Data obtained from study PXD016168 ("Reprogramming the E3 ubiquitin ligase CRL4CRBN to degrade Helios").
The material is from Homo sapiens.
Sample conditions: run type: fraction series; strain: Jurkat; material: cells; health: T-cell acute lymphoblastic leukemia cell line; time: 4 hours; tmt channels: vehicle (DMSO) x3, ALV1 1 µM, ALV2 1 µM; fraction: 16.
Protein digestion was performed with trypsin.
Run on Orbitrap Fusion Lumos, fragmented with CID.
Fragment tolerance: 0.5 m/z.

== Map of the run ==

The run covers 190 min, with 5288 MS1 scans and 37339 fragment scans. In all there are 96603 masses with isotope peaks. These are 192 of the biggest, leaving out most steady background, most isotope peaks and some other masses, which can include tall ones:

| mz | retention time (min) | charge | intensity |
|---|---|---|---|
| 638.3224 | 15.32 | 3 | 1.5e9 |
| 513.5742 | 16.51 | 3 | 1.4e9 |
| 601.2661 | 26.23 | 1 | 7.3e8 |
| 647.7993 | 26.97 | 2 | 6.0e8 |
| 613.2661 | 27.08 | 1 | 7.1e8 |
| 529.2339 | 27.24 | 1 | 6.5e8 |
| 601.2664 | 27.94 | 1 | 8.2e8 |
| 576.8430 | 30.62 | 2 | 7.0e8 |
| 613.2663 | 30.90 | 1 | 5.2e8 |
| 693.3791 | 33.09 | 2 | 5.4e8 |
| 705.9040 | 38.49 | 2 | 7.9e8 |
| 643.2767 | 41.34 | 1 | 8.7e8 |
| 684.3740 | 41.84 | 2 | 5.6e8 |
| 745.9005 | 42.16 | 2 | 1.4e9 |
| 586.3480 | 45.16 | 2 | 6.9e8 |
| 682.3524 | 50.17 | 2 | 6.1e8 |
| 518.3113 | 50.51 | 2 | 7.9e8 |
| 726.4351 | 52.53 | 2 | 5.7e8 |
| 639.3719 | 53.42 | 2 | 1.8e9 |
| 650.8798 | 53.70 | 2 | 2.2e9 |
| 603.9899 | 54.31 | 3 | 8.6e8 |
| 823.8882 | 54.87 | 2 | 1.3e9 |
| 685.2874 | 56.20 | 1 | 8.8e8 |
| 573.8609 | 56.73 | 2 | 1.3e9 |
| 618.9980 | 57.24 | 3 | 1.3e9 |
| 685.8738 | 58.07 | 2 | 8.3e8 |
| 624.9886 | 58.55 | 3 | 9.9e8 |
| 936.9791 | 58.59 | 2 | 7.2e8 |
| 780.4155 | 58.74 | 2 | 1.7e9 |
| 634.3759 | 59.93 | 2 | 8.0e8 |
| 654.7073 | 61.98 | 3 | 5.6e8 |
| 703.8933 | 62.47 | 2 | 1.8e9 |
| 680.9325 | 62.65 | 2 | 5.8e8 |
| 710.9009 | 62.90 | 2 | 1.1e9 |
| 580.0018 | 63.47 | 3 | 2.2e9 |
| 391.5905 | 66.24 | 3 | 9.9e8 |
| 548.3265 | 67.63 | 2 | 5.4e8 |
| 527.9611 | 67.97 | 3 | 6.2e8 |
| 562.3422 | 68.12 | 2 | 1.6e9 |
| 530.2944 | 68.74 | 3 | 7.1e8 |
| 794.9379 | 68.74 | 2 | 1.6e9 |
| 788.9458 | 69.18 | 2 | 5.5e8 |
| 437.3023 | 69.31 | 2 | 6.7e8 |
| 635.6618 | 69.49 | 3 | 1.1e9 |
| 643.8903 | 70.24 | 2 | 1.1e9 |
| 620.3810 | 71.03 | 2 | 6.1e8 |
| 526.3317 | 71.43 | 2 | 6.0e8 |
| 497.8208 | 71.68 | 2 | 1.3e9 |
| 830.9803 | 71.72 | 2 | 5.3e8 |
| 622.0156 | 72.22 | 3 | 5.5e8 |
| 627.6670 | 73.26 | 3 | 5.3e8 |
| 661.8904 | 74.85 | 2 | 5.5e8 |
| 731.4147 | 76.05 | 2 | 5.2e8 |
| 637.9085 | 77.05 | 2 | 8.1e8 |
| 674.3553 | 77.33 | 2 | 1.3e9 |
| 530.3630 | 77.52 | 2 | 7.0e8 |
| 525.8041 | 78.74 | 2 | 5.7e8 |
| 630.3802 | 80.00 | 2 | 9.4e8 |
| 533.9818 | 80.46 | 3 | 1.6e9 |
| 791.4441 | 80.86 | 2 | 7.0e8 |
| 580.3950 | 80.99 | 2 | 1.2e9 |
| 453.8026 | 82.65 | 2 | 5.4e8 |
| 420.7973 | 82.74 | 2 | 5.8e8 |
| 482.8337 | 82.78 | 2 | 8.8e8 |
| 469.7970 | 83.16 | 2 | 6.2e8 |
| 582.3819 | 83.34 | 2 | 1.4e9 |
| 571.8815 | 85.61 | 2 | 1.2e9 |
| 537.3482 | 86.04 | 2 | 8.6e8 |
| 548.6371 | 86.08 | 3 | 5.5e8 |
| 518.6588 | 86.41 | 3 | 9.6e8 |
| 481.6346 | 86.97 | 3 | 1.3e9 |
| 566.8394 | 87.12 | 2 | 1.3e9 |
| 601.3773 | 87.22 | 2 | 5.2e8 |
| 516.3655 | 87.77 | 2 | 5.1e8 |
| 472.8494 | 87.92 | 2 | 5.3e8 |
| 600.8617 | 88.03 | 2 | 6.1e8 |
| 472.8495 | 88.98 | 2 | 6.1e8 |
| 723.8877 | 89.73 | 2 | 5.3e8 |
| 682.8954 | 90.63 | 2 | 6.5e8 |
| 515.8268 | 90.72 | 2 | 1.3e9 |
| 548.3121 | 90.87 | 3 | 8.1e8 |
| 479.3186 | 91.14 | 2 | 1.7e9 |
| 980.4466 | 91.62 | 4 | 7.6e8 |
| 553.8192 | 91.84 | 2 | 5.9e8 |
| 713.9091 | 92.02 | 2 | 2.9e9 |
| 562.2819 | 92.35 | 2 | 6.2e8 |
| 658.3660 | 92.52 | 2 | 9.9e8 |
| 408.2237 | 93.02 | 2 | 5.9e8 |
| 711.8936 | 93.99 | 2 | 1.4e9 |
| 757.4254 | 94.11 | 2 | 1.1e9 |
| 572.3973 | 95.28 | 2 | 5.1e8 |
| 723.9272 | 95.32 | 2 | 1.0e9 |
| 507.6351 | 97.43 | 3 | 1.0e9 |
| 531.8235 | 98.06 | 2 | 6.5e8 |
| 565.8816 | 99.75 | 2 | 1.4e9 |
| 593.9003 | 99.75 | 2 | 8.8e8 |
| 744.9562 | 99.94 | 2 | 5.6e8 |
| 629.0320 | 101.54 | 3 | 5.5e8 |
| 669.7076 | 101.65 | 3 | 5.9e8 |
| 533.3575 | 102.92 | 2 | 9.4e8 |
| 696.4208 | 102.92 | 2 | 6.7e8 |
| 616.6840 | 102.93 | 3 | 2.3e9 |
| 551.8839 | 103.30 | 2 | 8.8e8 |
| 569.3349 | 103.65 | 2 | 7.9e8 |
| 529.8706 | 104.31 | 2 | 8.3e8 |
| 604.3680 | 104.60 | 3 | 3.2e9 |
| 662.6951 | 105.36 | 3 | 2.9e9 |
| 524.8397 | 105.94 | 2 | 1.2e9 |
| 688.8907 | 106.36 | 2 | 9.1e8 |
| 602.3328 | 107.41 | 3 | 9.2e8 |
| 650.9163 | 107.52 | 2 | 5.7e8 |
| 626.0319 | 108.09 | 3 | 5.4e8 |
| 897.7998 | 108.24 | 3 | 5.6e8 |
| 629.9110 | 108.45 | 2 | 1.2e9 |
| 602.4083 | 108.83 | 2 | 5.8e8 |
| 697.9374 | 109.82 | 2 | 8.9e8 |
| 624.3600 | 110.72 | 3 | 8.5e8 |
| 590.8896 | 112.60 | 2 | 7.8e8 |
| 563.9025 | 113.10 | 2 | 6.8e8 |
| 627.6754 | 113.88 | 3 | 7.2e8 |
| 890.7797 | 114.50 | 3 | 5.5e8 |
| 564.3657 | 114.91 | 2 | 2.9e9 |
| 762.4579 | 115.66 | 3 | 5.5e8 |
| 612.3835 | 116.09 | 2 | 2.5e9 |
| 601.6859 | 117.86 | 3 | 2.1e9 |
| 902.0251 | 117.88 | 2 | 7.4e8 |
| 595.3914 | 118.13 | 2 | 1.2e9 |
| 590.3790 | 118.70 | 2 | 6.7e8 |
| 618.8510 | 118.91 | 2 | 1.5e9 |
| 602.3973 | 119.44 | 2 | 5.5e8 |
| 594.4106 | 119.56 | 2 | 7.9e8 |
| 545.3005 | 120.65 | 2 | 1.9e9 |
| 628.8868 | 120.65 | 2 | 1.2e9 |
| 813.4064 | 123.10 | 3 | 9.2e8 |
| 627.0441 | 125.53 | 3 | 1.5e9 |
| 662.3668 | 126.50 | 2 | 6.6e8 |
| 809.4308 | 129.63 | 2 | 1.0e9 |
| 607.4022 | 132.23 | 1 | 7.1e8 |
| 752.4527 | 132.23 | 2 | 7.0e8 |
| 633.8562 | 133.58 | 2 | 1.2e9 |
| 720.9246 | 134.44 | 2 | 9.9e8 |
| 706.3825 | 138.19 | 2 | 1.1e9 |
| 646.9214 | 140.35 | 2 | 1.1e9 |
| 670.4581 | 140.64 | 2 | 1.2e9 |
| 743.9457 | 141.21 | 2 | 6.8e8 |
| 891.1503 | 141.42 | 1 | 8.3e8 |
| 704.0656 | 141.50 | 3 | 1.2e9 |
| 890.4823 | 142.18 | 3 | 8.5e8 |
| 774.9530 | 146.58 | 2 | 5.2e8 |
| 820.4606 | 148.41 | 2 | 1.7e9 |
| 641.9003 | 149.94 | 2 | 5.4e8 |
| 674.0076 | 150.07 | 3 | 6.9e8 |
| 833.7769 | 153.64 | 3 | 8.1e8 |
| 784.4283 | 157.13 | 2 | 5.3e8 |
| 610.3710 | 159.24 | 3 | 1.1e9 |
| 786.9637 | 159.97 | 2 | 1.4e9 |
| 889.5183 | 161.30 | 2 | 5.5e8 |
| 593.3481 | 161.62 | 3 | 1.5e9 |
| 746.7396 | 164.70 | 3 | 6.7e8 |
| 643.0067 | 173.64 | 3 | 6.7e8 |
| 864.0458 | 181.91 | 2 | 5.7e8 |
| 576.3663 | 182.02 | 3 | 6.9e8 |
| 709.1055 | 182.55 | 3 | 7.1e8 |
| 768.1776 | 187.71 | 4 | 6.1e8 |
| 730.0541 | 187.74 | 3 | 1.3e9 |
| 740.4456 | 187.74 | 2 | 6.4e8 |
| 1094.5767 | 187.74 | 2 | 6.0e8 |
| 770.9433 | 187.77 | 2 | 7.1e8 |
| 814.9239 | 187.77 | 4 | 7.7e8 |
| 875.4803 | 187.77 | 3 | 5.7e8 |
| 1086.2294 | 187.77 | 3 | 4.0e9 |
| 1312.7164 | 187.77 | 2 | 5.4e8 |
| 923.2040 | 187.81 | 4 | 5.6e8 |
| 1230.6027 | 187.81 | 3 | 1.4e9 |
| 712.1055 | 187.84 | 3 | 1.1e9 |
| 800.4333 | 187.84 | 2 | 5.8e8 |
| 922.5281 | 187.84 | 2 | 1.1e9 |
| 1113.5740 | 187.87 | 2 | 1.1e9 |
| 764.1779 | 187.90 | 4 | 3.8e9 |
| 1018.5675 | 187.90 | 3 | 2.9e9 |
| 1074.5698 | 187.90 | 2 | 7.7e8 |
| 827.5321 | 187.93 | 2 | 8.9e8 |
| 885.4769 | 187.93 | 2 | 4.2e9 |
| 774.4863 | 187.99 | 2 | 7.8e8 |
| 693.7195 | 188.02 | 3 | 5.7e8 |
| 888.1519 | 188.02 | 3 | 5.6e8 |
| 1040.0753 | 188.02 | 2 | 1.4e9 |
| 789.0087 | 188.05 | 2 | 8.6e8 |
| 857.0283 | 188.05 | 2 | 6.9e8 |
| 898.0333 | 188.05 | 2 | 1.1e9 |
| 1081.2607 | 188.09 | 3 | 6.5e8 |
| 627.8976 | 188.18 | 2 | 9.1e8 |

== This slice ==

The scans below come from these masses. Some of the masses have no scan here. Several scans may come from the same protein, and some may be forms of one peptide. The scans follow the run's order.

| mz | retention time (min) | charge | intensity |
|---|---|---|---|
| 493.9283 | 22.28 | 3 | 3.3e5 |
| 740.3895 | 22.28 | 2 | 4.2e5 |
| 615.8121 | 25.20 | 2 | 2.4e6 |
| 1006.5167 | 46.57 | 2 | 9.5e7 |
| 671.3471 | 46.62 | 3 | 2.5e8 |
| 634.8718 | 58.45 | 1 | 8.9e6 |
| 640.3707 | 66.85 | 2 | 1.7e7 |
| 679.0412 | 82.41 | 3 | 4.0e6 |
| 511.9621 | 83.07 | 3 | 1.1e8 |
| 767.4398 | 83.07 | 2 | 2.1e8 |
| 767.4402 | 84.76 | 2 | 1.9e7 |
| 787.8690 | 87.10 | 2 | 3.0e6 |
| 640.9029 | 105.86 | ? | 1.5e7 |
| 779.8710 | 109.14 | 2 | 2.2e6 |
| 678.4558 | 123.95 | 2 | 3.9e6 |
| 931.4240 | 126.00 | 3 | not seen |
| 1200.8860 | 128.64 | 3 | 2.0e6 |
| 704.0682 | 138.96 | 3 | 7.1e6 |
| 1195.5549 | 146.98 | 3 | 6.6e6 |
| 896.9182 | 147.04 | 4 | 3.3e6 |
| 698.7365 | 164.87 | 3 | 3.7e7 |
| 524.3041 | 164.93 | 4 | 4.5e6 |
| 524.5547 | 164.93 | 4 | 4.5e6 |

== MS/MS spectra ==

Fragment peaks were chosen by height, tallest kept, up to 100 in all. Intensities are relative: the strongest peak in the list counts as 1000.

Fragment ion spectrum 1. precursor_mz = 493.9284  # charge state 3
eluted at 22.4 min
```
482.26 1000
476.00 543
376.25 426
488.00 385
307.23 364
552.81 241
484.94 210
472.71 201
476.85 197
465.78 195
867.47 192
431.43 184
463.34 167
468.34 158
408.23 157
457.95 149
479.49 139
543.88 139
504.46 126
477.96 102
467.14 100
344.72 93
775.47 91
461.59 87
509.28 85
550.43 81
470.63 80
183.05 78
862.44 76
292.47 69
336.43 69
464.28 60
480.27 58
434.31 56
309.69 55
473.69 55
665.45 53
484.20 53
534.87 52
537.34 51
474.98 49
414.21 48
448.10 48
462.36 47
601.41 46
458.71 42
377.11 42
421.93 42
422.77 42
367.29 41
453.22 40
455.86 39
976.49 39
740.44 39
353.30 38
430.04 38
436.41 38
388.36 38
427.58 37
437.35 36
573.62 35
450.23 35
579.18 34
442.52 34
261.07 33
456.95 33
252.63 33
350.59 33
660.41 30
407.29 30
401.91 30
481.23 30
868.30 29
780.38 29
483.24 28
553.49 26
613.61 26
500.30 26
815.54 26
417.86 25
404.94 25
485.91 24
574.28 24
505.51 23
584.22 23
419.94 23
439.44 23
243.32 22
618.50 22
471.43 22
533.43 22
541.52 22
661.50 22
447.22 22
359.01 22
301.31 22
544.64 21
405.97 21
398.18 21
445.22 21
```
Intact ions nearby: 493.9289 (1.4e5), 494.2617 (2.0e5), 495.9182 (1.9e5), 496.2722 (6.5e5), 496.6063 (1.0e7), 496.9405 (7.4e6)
Potential peptides: {"(+229.16)-LDSDDSNQK(+229.16)": "99%"}
Protein: Ubiquitin-associated protein 1 (UBAP1, Q9NZ09)
Identified fragments:
ion	m/z
y1	376.25
p-18(3+)	488.00
b8(2+)	552.81
y6(2+)	468.34
b8-18(2+)	543.88
y2	504.46
b5	775.47
b6	862.44
y1+i	377.11
b7	976.49
b4	660.41
y2+i	505.51
y3	618.50

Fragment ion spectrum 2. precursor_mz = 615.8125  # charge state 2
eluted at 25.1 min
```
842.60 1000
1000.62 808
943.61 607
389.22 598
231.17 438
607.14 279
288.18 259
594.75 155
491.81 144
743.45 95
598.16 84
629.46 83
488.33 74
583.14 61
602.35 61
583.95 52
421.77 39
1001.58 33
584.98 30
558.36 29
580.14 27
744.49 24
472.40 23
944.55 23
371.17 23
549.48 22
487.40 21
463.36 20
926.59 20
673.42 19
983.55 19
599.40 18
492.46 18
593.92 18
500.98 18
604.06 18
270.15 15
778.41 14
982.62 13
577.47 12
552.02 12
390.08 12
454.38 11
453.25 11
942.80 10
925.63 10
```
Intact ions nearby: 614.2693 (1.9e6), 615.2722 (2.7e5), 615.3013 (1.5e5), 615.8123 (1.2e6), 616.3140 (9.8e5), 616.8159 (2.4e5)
Potential peptides: {"(+229.16)-GAEAANVTGPD": "99%"}
Protein: Y-box-binding protein 3 (YBX3, P16989)
Identified fragments:
ion	m/z
b7	842.60
b9	1000.62
b8	943.61
y4	389.22
y2	231.17
p-18(2+)	607.14
y3	288.18
b6	743.45
b5	629.46
y5	488.33
y6	602.35
b9+i	1001.58
b4	558.36
y4-18	371.17
b3	487.40
b9-18	982.62
y4+i	390.08

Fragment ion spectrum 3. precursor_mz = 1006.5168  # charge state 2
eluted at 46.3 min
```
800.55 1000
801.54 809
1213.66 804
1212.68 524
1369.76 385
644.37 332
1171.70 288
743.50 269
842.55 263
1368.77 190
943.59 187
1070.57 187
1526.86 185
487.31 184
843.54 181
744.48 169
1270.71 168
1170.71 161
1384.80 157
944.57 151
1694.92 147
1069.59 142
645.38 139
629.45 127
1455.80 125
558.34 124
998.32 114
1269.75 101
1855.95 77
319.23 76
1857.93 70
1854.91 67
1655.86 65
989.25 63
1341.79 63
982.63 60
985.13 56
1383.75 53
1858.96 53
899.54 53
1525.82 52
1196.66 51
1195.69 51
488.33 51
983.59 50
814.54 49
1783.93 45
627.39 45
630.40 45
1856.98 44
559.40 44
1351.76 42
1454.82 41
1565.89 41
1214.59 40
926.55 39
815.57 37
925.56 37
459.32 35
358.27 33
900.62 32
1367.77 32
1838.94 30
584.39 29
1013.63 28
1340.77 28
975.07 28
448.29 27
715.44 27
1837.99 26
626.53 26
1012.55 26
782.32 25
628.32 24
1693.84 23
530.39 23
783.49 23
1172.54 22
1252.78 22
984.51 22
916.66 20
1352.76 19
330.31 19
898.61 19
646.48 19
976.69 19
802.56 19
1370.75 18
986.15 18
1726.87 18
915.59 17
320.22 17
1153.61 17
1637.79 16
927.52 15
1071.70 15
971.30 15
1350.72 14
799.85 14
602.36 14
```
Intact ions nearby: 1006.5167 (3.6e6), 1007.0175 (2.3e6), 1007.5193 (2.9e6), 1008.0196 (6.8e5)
Compared with scan 2, the neutral mass is about 781.41 Da heavier. Shared peaks include scan 2's b3, b4, b5, b7 and b8. Moved by the same mass: scan 2's y2 to 1012.55 (y10 here), y3 to 1069.59 (y11 here), y4 to 1170.71 (y12 here), y6 to 1383.75 (y14 here).
Potential peptides: {"(+229.16)-GAEAANVTGPDGVPVEGSR": "99%"}
Protein: Y-box-binding protein 3 (YBX3, P16989)
Identified fragments:
ion	m/z
y8	800.55
b11	1212.68
y6	644.37
y7 or b6	743.50
b7	842.55
b13	1368.77
b8	943.59
b3	487.31
b7+i	843.54
y12	1170.71
y11	1069.59
y6+i	645.38
b5	629.45
b4	558.34
y13 or b12	1269.75
y3	319.23
b9-18	982.63
y14	1383.75
y16	1525.82
b11-17	1195.69
b3+i	488.33
a7	814.54
y6-17	627.39
b5+i	630.40
b4+i	559.40
b13-17	1351.76
y15	1454.82
b8-17	926.55
b8-18	925.56
a3	459.32
b2	358.27
b18+i	1838.94
a13	1340.77
y4	448.29
a6	715.44
b18	1837.99
y10	1012.55
y6-17+i	628.32
b16	1693.84
b13-17+i	1352.76
a2	330.31
b8-17+i	927.52
b13-18	1350.72

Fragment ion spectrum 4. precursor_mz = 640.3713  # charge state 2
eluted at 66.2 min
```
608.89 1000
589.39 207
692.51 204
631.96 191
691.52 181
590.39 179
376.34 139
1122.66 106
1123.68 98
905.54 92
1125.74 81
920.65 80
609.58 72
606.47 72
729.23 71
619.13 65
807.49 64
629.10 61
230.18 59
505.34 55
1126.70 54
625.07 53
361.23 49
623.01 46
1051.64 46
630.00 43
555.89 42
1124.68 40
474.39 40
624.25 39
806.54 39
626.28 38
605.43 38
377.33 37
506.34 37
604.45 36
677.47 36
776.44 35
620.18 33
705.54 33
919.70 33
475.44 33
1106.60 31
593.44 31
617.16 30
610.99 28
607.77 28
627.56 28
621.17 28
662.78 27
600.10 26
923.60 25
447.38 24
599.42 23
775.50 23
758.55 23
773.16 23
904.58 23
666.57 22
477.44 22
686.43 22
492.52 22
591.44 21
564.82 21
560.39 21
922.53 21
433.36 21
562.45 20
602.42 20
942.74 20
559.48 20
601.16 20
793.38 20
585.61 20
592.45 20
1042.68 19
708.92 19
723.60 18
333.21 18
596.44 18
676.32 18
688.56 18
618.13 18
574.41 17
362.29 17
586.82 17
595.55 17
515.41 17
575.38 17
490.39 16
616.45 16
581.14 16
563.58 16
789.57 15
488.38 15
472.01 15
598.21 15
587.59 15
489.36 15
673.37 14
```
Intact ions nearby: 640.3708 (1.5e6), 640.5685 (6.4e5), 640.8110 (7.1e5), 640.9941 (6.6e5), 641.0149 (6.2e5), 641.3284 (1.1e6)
Potential peptides: {"(+229.16)-MLDSVEK(+229.16)": "98%"}
Protein: Nck-associated protein 1-like (NCKAP1L, P55160)
Identified fragments:
ion	m/z
b3	589.39
y4	691.52
y1	376.34
y2	505.34
b1	361.23
b2	474.39
y5	806.54
y1+i	377.33
y3	604.45
b5	775.50
b6	904.58
b1+i	362.29

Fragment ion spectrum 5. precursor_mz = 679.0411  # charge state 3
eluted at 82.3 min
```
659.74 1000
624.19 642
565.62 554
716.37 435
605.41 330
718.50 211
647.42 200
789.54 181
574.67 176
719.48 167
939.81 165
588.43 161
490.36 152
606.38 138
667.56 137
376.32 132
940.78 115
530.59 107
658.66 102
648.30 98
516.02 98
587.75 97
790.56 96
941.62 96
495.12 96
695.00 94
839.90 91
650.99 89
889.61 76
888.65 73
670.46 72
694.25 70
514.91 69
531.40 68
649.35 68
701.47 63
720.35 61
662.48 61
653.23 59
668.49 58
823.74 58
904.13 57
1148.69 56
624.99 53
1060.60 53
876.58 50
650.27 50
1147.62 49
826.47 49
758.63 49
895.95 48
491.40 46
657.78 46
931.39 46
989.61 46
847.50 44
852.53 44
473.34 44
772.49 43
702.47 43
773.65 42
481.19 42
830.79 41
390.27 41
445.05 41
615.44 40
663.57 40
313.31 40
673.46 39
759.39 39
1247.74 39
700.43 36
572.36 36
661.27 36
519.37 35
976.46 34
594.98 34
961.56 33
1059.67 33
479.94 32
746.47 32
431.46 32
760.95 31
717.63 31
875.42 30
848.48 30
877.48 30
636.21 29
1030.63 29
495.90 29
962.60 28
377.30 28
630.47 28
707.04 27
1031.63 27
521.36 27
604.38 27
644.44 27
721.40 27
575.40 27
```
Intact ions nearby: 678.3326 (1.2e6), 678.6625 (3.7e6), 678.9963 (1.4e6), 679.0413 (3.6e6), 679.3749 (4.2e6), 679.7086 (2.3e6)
Potential peptides: {"(+229.16)-LDNSSSGASVVAIDNK(+229.16)": "99%"}
Protein: Isoform 2 of TSC22 domain family protein 1 (TSC22D1, Q15714-2)
Identified fragments:
ion	m/z
b12(2+)	659.74
b11(2+)	624.19
b10-18(2+)	565.62
b13(2+)	716.37
y3	605.41
y4	718.50
y5	789.54
b10(2+)	574.67
y3-17	588.43
y2	490.36
y3+i	606.38
y1	376.32
b9-18(2+)	516.02
y5+i	790.56
y6	888.65
y4-17	701.47
b10	1147.62
y2+i	491.40
y5-17	772.49
y4-18	700.43
b3	572.36
b8	961.56
b5	746.47
y1+i	377.30

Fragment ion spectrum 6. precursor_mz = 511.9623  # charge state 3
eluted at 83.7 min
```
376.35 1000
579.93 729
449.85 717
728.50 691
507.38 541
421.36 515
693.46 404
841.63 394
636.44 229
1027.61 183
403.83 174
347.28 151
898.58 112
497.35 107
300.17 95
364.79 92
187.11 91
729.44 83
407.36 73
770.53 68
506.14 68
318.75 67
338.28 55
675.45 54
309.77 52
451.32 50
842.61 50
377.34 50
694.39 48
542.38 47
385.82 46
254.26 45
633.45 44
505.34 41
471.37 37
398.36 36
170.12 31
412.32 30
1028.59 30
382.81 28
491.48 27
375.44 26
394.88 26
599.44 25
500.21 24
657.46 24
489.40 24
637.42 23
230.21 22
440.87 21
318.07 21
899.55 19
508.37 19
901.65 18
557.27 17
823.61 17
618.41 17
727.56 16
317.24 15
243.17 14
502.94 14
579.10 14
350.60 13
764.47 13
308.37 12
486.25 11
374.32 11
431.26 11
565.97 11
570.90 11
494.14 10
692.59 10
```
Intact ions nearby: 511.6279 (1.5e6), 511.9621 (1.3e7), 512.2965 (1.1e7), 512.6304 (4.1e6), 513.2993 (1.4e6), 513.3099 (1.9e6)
Potential peptides: {"(+229.16)-IQAGEIGEMK(+229.16)": "99%"}
Protein: Y-box-binding protein 3 (YBX3, P16989)
Identified fragments:
ion	m/z
y1	376.35
b9(2+)	579.93
b7(2+)	449.85
b5	728.50
y2	507.38
b6(2+)	421.36
y4	693.46
b6	841.63
y3	636.44
b8	1027.61
y5(2+)	403.83
y4(2+)	347.28
b7	898.58
b4(2+)	300.17
b5(2+)	364.79
b5+i	729.44
y3(2+)	318.75
y4-18	675.45
b6+i	842.61
y1+i	377.34
y4+i	694.39
b3	542.38
y2(2+)	254.26
b2	471.37
b6-18(2+)	412.32
b8+i	1028.59
b4	599.44
y2-18	489.40
y3+i	637.42
b7-18(2+)	440.87
b7+i	899.55
y2+i	508.37

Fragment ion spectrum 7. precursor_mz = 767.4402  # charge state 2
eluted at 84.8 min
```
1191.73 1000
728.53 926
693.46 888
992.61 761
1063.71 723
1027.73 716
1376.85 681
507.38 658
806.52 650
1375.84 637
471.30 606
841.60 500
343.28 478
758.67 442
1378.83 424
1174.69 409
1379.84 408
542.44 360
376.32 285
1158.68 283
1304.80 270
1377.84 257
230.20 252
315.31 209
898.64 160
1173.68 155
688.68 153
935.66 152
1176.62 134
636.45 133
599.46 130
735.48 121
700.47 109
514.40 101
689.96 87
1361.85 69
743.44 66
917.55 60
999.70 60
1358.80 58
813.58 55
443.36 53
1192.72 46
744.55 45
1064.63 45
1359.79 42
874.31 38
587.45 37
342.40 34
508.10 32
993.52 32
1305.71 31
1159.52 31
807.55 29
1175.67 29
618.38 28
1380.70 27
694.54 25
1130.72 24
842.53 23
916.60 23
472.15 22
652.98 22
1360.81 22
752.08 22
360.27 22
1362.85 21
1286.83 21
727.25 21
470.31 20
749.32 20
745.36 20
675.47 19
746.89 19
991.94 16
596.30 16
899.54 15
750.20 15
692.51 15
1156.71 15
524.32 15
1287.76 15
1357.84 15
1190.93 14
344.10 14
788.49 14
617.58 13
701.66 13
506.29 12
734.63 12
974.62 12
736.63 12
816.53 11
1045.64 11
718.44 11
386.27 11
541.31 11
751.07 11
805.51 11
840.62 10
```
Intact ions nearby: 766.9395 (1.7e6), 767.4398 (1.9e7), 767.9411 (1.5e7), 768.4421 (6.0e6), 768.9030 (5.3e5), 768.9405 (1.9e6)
Same neutral mass as scan 6, at another charge. The peaks in common include that scan's b5, b6, b7, b8, y1, y2, y3 and y4.
Potential peptides: {"(+229.16)-IQAGEIGEMK(+229.16)": "99%"}
Protein: Y-box-binding protein 3 (YBX3, P16989)
Identified fragments:
ion	m/z
y9	1191.73
b5	728.53
y4	693.46
y7	992.61
y8	1063.71
b8	1027.73
y2	507.38
y5	806.52
b2	471.30
b6	841.60
b1	343.28
p-18(2+)	758.67
y9-17	1174.69
b3	542.44
y1	376.32
b9	1158.68
a1	315.31
b7	898.64
y9-18	1173.68
y6	935.66
y3	636.45
b4	599.46
a5	700.47
a3	514.40
y6-18	917.55
a8	999.70
a6	813.58
a2	443.36
y9+i	1192.72
y8+i	1064.63
y7+i	993.52
b9+i	1159.52
y5+i	807.55
y9-17+i	1175.67
y3-18	618.38
y4+i	694.54
a9	1130.72
b6+i	842.53
b2+i	472.15
b7+i	899.54

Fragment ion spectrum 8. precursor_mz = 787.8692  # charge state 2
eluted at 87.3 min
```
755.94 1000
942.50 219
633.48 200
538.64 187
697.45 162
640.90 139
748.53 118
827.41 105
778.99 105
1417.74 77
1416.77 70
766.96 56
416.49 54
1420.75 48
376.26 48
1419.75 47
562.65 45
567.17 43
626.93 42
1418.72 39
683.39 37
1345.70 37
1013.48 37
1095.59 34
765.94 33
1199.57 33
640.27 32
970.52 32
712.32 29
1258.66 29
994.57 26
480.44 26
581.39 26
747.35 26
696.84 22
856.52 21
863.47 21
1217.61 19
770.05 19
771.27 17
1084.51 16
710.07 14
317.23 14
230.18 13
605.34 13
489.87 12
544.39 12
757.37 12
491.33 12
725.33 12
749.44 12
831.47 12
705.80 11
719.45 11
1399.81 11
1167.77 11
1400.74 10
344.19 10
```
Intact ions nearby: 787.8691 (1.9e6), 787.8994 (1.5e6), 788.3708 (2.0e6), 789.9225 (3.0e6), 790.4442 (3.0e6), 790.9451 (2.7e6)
Potential peptides: {"(+229.16)-NFSFMNPGM(+15.99)ER": "90%"}
Protein: Protein kinase C theta type (PRKCQ, Q04759)
Identified fragments:
ion	m/z
a6	942.50
a4	697.45
p-18(2+)	778.99
b6	970.52
b5	856.52

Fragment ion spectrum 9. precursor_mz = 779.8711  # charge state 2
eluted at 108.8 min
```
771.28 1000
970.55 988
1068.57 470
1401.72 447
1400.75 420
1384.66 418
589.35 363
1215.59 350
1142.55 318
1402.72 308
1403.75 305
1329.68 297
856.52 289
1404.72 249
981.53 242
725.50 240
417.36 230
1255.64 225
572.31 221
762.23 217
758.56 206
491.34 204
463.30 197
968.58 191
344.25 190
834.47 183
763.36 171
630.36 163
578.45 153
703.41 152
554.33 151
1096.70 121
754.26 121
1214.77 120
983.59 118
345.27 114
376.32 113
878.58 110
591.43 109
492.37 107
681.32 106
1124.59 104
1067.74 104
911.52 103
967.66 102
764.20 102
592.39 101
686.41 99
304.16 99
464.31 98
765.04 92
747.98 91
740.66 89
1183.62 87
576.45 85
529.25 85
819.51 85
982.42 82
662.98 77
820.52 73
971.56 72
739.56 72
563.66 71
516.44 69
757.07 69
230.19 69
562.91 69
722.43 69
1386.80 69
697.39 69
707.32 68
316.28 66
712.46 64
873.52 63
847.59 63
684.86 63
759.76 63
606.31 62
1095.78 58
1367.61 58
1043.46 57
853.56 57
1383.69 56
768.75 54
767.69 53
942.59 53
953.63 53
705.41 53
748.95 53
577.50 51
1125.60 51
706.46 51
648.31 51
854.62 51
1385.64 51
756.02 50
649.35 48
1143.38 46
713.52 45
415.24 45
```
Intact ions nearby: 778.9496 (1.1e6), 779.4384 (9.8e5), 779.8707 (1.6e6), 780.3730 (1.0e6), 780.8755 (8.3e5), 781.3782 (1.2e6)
Potential peptides: {"(+229.16)-NFSFMNPGMER": "99%"}
Protein: Protein kinase C theta type (PRKCQ, Q04759)
Identified fragments:
ion	m/z
p-18(2+)	771.28
b6	970.55
y9	1068.57
b10	1384.66
y5	589.35
y10	1215.59
b5	856.52
y8	981.53
b4	725.50
b9	1255.64
y5-17	572.31
b2	491.34
a2	463.30
b1	344.25
y7	834.47
b3	578.45
y6	703.41
b8	1124.59
b7	1067.74
y6-17	686.41
y2	304.16
y8+i	982.42
b6+i	971.56
a4	697.39
a1	316.28
b10-17	1367.61
a6	942.59
b6-17	953.63
b8+i	1125.60
b10+i	1385.64

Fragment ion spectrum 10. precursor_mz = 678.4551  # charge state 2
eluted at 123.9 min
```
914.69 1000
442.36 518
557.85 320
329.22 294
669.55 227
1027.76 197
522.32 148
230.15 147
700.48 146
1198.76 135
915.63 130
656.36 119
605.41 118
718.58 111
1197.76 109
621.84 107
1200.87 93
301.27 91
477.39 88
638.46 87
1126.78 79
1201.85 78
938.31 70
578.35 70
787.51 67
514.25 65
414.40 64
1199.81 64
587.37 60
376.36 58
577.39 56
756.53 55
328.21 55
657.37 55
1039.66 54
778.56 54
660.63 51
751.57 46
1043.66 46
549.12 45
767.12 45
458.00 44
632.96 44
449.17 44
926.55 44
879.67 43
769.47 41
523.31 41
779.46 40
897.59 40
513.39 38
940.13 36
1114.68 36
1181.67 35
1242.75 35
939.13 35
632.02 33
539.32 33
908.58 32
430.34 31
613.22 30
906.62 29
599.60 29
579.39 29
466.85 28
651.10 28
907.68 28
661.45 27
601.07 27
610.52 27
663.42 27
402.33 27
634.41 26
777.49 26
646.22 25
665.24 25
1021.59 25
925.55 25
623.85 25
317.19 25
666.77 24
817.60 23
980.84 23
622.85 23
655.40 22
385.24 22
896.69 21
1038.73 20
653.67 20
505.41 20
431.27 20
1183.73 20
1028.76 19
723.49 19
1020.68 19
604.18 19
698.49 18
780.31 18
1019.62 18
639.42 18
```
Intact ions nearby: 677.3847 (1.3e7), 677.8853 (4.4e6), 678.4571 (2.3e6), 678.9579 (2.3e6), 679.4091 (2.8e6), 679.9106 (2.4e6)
Potential peptides: {"(+229.16)-VIPVLQTK(+229.16)": "99%"}
Protein: S100P-binding protein (S100PBP, Q96BU1)
Identified fragments:
ion	m/z
y6	914.69
b2	442.36
b1	329.22
p-18(2+)	669.55
y7	1027.76
y4-18	700.48
y6+i	915.63
y3	605.41
y4	718.58
a1	301.27
y2	477.39
b4	638.46
a2	414.40
y3-18	587.37
y1	376.36
b5	751.57
b6	879.67
y6-17	897.59
b3	539.32
a4	610.52
y5	817.60
y6-18	896.69
y7+i	1028.76
b4+i	639.42

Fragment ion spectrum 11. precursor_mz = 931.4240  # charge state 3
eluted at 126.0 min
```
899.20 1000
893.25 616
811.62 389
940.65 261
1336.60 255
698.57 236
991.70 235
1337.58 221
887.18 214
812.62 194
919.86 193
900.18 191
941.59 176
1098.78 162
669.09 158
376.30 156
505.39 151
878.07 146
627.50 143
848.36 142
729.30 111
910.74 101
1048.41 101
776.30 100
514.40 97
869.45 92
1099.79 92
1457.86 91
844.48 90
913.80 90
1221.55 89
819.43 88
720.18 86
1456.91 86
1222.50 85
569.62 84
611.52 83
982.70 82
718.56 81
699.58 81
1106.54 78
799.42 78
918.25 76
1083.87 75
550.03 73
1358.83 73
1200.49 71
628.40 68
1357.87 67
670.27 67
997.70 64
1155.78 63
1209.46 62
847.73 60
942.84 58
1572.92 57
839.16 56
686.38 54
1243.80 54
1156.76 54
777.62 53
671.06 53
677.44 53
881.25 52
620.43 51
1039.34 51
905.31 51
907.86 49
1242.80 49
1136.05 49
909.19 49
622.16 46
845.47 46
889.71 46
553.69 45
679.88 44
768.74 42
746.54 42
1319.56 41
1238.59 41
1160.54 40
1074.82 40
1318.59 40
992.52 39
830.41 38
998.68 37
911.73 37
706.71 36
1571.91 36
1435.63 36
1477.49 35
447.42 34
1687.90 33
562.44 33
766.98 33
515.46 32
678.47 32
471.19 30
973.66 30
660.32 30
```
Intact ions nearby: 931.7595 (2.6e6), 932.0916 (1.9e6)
Potential peptides: {"(+229.16)-NGILAIEGTGSDVDDDM(+15.99)S(+79.97)GDEK(+229.16)": "98%"}
Protein: Ubiquitin carboxyl-terminal hydrolase 9X (USP9X, Q93008)
Identified fragments:
ion	m/z
p-98(3+)	899.20
b6	811.62
b7	940.65
y9	1336.60
b5	698.57
y16(2+)	991.70
y9+i	1337.58
b6+i	812.62
b7+i	941.59
b9	1098.78
y1	376.30
y2	505.39
y15-98(2+)	878.07
b4	627.50
b13(2+)	729.30
y17(2+)	1048.41
b3	514.40
b9+i	1099.79
b13+i	1457.86
y5	844.48
y8	1221.55
y12(2+)	819.43
b13-18(2+)	720.18
b13	1456.91
y8+i	1222.50
y8(2+)	611.52
y16-18(2+)	982.70
y10(2+)	718.56
b5+i	699.58
y7	1106.54
b4+i	628.40
b12	1357.87
b8	997.70
b10	1155.78
b10+i	1156.76
y4	677.44
y3	620.43
b11	1242.80
y5+i	845.47
y5-98	746.54
y9-17	1319.56
y9-98	1238.59
y9-18	1318.59
b8+i	998.68
b14	1571.91
y10	1435.63
y6-98(2+)	447.42
y8-98(2+)	562.44
b3+i	515.46

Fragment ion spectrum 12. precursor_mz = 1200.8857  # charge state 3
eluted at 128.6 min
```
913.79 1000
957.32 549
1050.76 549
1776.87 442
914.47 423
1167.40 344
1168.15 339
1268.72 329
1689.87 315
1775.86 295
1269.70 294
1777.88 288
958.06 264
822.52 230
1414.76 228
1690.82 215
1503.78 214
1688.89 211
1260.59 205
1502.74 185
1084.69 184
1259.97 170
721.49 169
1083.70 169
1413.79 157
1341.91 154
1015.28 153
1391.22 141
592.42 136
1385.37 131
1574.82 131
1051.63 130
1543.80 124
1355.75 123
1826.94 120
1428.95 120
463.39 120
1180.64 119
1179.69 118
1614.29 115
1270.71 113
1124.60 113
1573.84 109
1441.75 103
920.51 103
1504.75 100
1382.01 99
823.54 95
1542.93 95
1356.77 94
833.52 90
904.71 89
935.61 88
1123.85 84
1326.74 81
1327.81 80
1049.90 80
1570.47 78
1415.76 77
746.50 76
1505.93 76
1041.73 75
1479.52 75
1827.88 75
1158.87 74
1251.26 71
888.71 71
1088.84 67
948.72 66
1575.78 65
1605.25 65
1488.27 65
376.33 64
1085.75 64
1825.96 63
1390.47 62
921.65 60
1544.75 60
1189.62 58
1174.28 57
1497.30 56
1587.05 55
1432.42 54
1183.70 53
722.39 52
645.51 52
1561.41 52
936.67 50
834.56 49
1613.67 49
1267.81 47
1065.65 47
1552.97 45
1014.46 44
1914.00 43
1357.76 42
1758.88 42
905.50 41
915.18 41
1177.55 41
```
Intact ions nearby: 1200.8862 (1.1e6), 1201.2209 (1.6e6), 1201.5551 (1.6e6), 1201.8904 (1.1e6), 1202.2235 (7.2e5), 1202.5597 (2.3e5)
Potential peptides: {"(+229.16)-SLSQTSSYNASM(+15.99)ADSPGEESFEDLTEESK(+229.16)": "99%"}
Protein: Protein FAN (NSMAF, Q92636)
Identified fragments:
ion	m/z
y14(2+)	913.79
y15(2+)	957.32
y7	1050.76
y19(2+)	1167.40
b10	1268.72
b15	1775.86
b10+i	1269.70
y5	822.52
b12+i	1503.78
b14	1688.89
b12	1502.74
y21(2+)	1259.97
y4	721.49
b8	1083.70
y10	1413.79
y3	592.42
b13+i	1574.82
y7+i	1051.63
b11	1355.75
y2	463.39
b9-17	1180.64
y8	1179.69
b13	1573.84
b7	920.51
y5+i	823.54
y26(2+) or y11	1542.93
b11+i	1356.77
b6	833.52
y14-18(2+)	904.71
y6	935.61
y18(2+)	1123.85
y9	1326.74
y9+i	1327.81
b5	746.50
b15(2+)	888.71
y1	376.33
y14	1825.96
b7+i	921.65
y4+i	722.39
b4	645.51
y6+i	936.67
b6+i	834.56
b8-18	1065.65
y16(2+)	1014.46
b15-17	1758.88

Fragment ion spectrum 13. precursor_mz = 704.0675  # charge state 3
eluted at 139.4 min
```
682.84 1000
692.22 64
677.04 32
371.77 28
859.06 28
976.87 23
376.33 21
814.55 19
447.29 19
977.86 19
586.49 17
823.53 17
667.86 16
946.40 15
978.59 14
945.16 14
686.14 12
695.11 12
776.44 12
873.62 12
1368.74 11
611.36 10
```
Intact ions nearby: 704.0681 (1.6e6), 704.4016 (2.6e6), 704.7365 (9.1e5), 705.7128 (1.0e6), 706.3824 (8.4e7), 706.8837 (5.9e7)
Potential peptides: {"(+229.16)-ALAFNGVM(+15.99)FGDRPLK(+229.16)": "90%"}
Protein: Splicing regulatory glutamine/lysine-rich protein 1 (SREK1, Q8WXA9)
Identified fragments:
ion	m/z
y10(2+)	682.84
y4(2+)	371.77
b14-18(2+)	859.06
y1	376.33
b11	1368.74

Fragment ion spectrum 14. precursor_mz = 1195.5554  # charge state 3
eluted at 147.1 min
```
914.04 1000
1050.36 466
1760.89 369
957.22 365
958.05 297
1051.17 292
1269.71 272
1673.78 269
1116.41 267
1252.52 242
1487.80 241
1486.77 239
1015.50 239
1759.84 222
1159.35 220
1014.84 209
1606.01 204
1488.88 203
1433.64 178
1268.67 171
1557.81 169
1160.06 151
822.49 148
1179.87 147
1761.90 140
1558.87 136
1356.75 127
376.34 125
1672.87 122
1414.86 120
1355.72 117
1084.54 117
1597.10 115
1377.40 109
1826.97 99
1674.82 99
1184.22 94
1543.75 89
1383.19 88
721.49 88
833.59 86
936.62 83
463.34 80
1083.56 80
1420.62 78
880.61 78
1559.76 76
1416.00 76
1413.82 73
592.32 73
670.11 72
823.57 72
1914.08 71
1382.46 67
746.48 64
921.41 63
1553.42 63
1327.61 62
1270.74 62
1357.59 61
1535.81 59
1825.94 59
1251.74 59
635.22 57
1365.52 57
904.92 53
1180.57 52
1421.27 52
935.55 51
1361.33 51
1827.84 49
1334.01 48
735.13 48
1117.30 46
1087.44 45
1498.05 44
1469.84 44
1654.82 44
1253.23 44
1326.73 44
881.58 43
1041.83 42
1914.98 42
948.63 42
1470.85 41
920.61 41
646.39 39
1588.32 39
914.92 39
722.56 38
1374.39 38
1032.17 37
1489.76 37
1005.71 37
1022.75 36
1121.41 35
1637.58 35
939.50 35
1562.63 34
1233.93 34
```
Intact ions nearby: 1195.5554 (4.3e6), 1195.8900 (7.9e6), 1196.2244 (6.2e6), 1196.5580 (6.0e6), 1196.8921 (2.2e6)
Compared with scan 12, this peptide measures about 15.99 Da lighter. Recurring here: that scan's y4, y5, y6, y9, y10, y14, y15(2+) and y16(2+). Moved by the same mass, divided by the ion's charge: scan 12's b12 to 1486.77, b13 to 1557.81, b14 to 1672.87, b15 to 1759.84, b15(2+) to 880.61.
Potential peptides: {"(+229.16)-SLSQTSSYNASMADSPGEESFEDLTEESK(+229.16)": "99%"}
Protein: Protein FAN (NSMAF, Q92636)
Identified fragments:
ion	m/z
y17(2+)	1050.36
y15(2+)	957.22
b12+i	1487.80
b12	1486.77
b15	1759.84
y19(2+)	1159.35
y16(2+)	1014.84
b10	1268.67
b13	1557.81
y5	822.49
b13+i	1558.87
y1	376.34
b14	1672.87
b11	1355.72
y4	721.49
b6	833.59
y2	463.34
b8	1083.56
b15(2+)	880.61
y10	1413.82
y3	592.32
y5+i	823.57
b5	746.48
y14	1825.94
b9-17	1180.57
y6	935.55
y9	1326.73
b7	920.61
y4+i	722.56

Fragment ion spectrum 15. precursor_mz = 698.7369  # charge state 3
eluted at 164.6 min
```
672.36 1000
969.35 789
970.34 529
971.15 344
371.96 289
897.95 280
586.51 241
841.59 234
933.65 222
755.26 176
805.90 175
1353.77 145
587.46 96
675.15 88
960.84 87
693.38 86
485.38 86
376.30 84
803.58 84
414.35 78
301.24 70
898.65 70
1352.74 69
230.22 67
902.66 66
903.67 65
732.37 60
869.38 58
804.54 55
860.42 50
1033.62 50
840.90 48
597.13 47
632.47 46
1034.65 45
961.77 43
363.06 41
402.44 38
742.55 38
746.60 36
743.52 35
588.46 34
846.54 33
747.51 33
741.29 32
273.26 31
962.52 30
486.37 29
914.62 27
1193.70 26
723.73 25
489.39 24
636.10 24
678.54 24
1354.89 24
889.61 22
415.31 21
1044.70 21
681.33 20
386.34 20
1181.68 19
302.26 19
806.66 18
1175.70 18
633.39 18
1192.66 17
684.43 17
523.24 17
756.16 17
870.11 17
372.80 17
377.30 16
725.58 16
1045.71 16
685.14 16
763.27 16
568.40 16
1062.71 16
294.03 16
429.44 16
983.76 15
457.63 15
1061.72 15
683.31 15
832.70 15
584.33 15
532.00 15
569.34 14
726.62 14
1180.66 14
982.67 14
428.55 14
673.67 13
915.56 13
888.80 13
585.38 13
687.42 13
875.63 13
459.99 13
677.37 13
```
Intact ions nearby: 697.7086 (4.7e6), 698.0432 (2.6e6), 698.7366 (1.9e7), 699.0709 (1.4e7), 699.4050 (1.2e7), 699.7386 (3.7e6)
Relative to scan 13, the neutral mass is about 15.99 Da lighter. Recurring here: that scan's y1 and y4(2+). Shifted by that mass, divided by the ion's charge: scan 13's b11 to 1352.74, y10(2+) to 675.15.
Potential peptides: {"(+229.16)-ALAFNGVMFGDRPLK(+229.16)": "99%"}
Protein: Splicing regulatory glutamine/lysine-rich protein 1 (SREK1, Q8WXA9)
Identified fragments:
ion	m/z
y4(2+)	371.96
y14(2+)	897.95
y3	586.51
b12(2+)	755.26
y12(2+)	805.90
y3+i	587.46
y10(2+)	675.15
b3	485.38
y1	376.30
b6 or b13(2+)	803.58
b2	414.35
b1	301.24
b11	1352.74
b7	902.66
b8	1033.62
y8(2+)	597.13
b4	632.47
y4	742.55
a1	273.26
b3+i	486.37
y6	914.62
y2	489.39
b2+i	415.31
y7-17	1044.70
b4+i	633.39
y1+i	377.30
y7-17+i	1045.71
y7	1061.72
y6+i	915.56

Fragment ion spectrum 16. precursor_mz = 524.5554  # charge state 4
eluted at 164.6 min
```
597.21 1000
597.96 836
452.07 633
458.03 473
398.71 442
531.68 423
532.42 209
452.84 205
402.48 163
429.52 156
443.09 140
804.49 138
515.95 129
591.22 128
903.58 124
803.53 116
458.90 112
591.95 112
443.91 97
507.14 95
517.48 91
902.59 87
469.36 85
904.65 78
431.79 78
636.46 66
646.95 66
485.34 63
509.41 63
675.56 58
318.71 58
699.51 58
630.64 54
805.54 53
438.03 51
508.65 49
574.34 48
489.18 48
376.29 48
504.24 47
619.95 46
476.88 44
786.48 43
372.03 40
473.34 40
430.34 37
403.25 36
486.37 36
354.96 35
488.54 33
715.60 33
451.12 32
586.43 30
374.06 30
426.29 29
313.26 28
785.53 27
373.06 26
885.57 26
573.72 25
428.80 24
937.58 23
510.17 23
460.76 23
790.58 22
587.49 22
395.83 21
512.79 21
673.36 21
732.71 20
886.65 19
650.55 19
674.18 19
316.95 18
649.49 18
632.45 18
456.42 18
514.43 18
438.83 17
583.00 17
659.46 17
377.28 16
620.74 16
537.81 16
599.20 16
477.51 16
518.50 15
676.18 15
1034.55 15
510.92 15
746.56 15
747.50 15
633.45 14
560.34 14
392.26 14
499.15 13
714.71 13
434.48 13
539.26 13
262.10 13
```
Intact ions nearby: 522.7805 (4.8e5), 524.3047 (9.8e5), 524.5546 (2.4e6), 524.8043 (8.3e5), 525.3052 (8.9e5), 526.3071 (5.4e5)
Potential peptides: {"(+229.16)-ALAFNGVMFGDRPLK(+229.16) at M+1": "80%", "(+229.16)-ALAFN(+0.98)GVMFGDRPLK(+229.16)": "20%"}
A deamidated peptide is hard to tell from a heavier isotope of the unmodified one.
Protein: Splicing regulatory glutamine/lysine-rich protein 1 (SREK1, Q8WXA9)
Identified fragments (best match):
ion	m/z
y8(2+)	597.21
b7(2+)	452.07
y6(2+)	458.03
y8(3+)	398.71
y7(2+)	531.68
b6(2+)	402.48
y5(2+)	429.52
b7-18(2+)	443.09
b9(2+)	591.22
b6 or b13(2+)	803.53
b8(2+)	517.48
b7	902.59
b3	485.34
y1	376.29
b6-17	786.48
y3	586.43
y1+i	377.28

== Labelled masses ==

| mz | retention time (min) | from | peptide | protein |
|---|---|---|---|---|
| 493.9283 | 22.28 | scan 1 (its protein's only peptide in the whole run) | (+229.16)-LDSDDSNQK(+229.16) | UBAP1 (rests on one peptide) |
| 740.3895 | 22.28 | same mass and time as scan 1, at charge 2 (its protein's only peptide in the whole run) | (+229.16)-LDSDDSNQK(+229.16) | UBAP1 (rests on one peptide) |
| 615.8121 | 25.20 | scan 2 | (+229.16)-GAEAANVTGPD | YBX3 |
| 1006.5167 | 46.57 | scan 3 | (+229.16)-GAEAANVTGPDGVPVEGSR | YBX3 |
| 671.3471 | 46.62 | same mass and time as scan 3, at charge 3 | (+229.16)-GAEAANVTGPDGVPVEGSR | YBX3 |
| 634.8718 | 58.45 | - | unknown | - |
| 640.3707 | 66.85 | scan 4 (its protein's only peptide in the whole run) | (+229.16)-MLDSVEK(+229.16) | NCKAP1L (rests on one peptide) |
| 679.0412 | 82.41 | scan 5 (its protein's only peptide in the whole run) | (+229.16)-LDNSSSGASVVAIDNK(+229.16) | TSC22D1 (rests on one peptide) |
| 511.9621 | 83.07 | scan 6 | (+229.16)-IQAGEIGEMK(+229.16) | YBX3 |
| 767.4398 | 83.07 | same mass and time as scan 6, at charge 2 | (+229.16)-IQAGEIGEMK(+229.16) | YBX3 |
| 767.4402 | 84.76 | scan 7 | (+229.16)-IQAGEIGEMK(+229.16) | YBX3 |
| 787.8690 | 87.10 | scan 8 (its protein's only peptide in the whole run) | (+229.16)-NFSFMNPGM(+15.99)ER | PRKCQ (rests on one peptide) |
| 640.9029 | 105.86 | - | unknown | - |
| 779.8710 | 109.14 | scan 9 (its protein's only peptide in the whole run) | (+229.16)-NFSFMNPGMER | PRKCQ (rests on one peptide) |
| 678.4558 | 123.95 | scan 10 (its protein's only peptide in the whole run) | (+229.16)-VIPVLQTK(+229.16) | S100PBP (rests on one peptide) |
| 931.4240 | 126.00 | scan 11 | (+229.16)-NGILAIEGTGSDVDDDM(+15.99)S(+79.97)GDEK(+229.16) | USP9X |
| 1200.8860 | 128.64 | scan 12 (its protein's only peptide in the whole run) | (+229.16)-SLSQTSSYNASM(+15.99)ADSPGEESFEDLTEESK(+229.16) | NSMAF (rests on one peptide) |
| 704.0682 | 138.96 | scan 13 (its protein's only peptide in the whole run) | (+229.16)-ALAFNGVM(+15.99)FGDRPLK(+229.16) | SREK1 (rests on one peptide) |
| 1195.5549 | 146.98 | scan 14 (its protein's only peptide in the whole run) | (+229.16)-SLSQTSSYNASMADSPGEESFEDLTEESK(+229.16) | NSMAF (rests on one peptide) |
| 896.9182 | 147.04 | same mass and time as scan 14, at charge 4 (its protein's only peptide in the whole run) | (+229.16)-SLSQTSSYNASMADSPGEESFEDLTEESK(+229.16) | NSMAF (rests on one peptide) |
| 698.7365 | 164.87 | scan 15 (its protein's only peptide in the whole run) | (+229.16)-ALAFNGVMFGDRPLK(+229.16) | SREK1 (rests on one peptide) |
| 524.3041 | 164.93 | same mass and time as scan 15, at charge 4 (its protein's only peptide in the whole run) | (+229.16)-ALAFNGVMFGDRPLK(+229.16) | SREK1 (rests on one peptide) |
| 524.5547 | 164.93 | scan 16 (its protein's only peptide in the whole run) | (+229.16)-ALAFNGVMFGDRPLK(+229.16) at M+1 (uncertain) | SREK1 (rests on one peptide) |

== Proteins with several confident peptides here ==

- Scans 2, 3, 6 and 7: 3 peptides of Y-box-binding protein 3 (YBX3, P16989). These scans cover residues 151-169 and 259-268 of its 372 residues.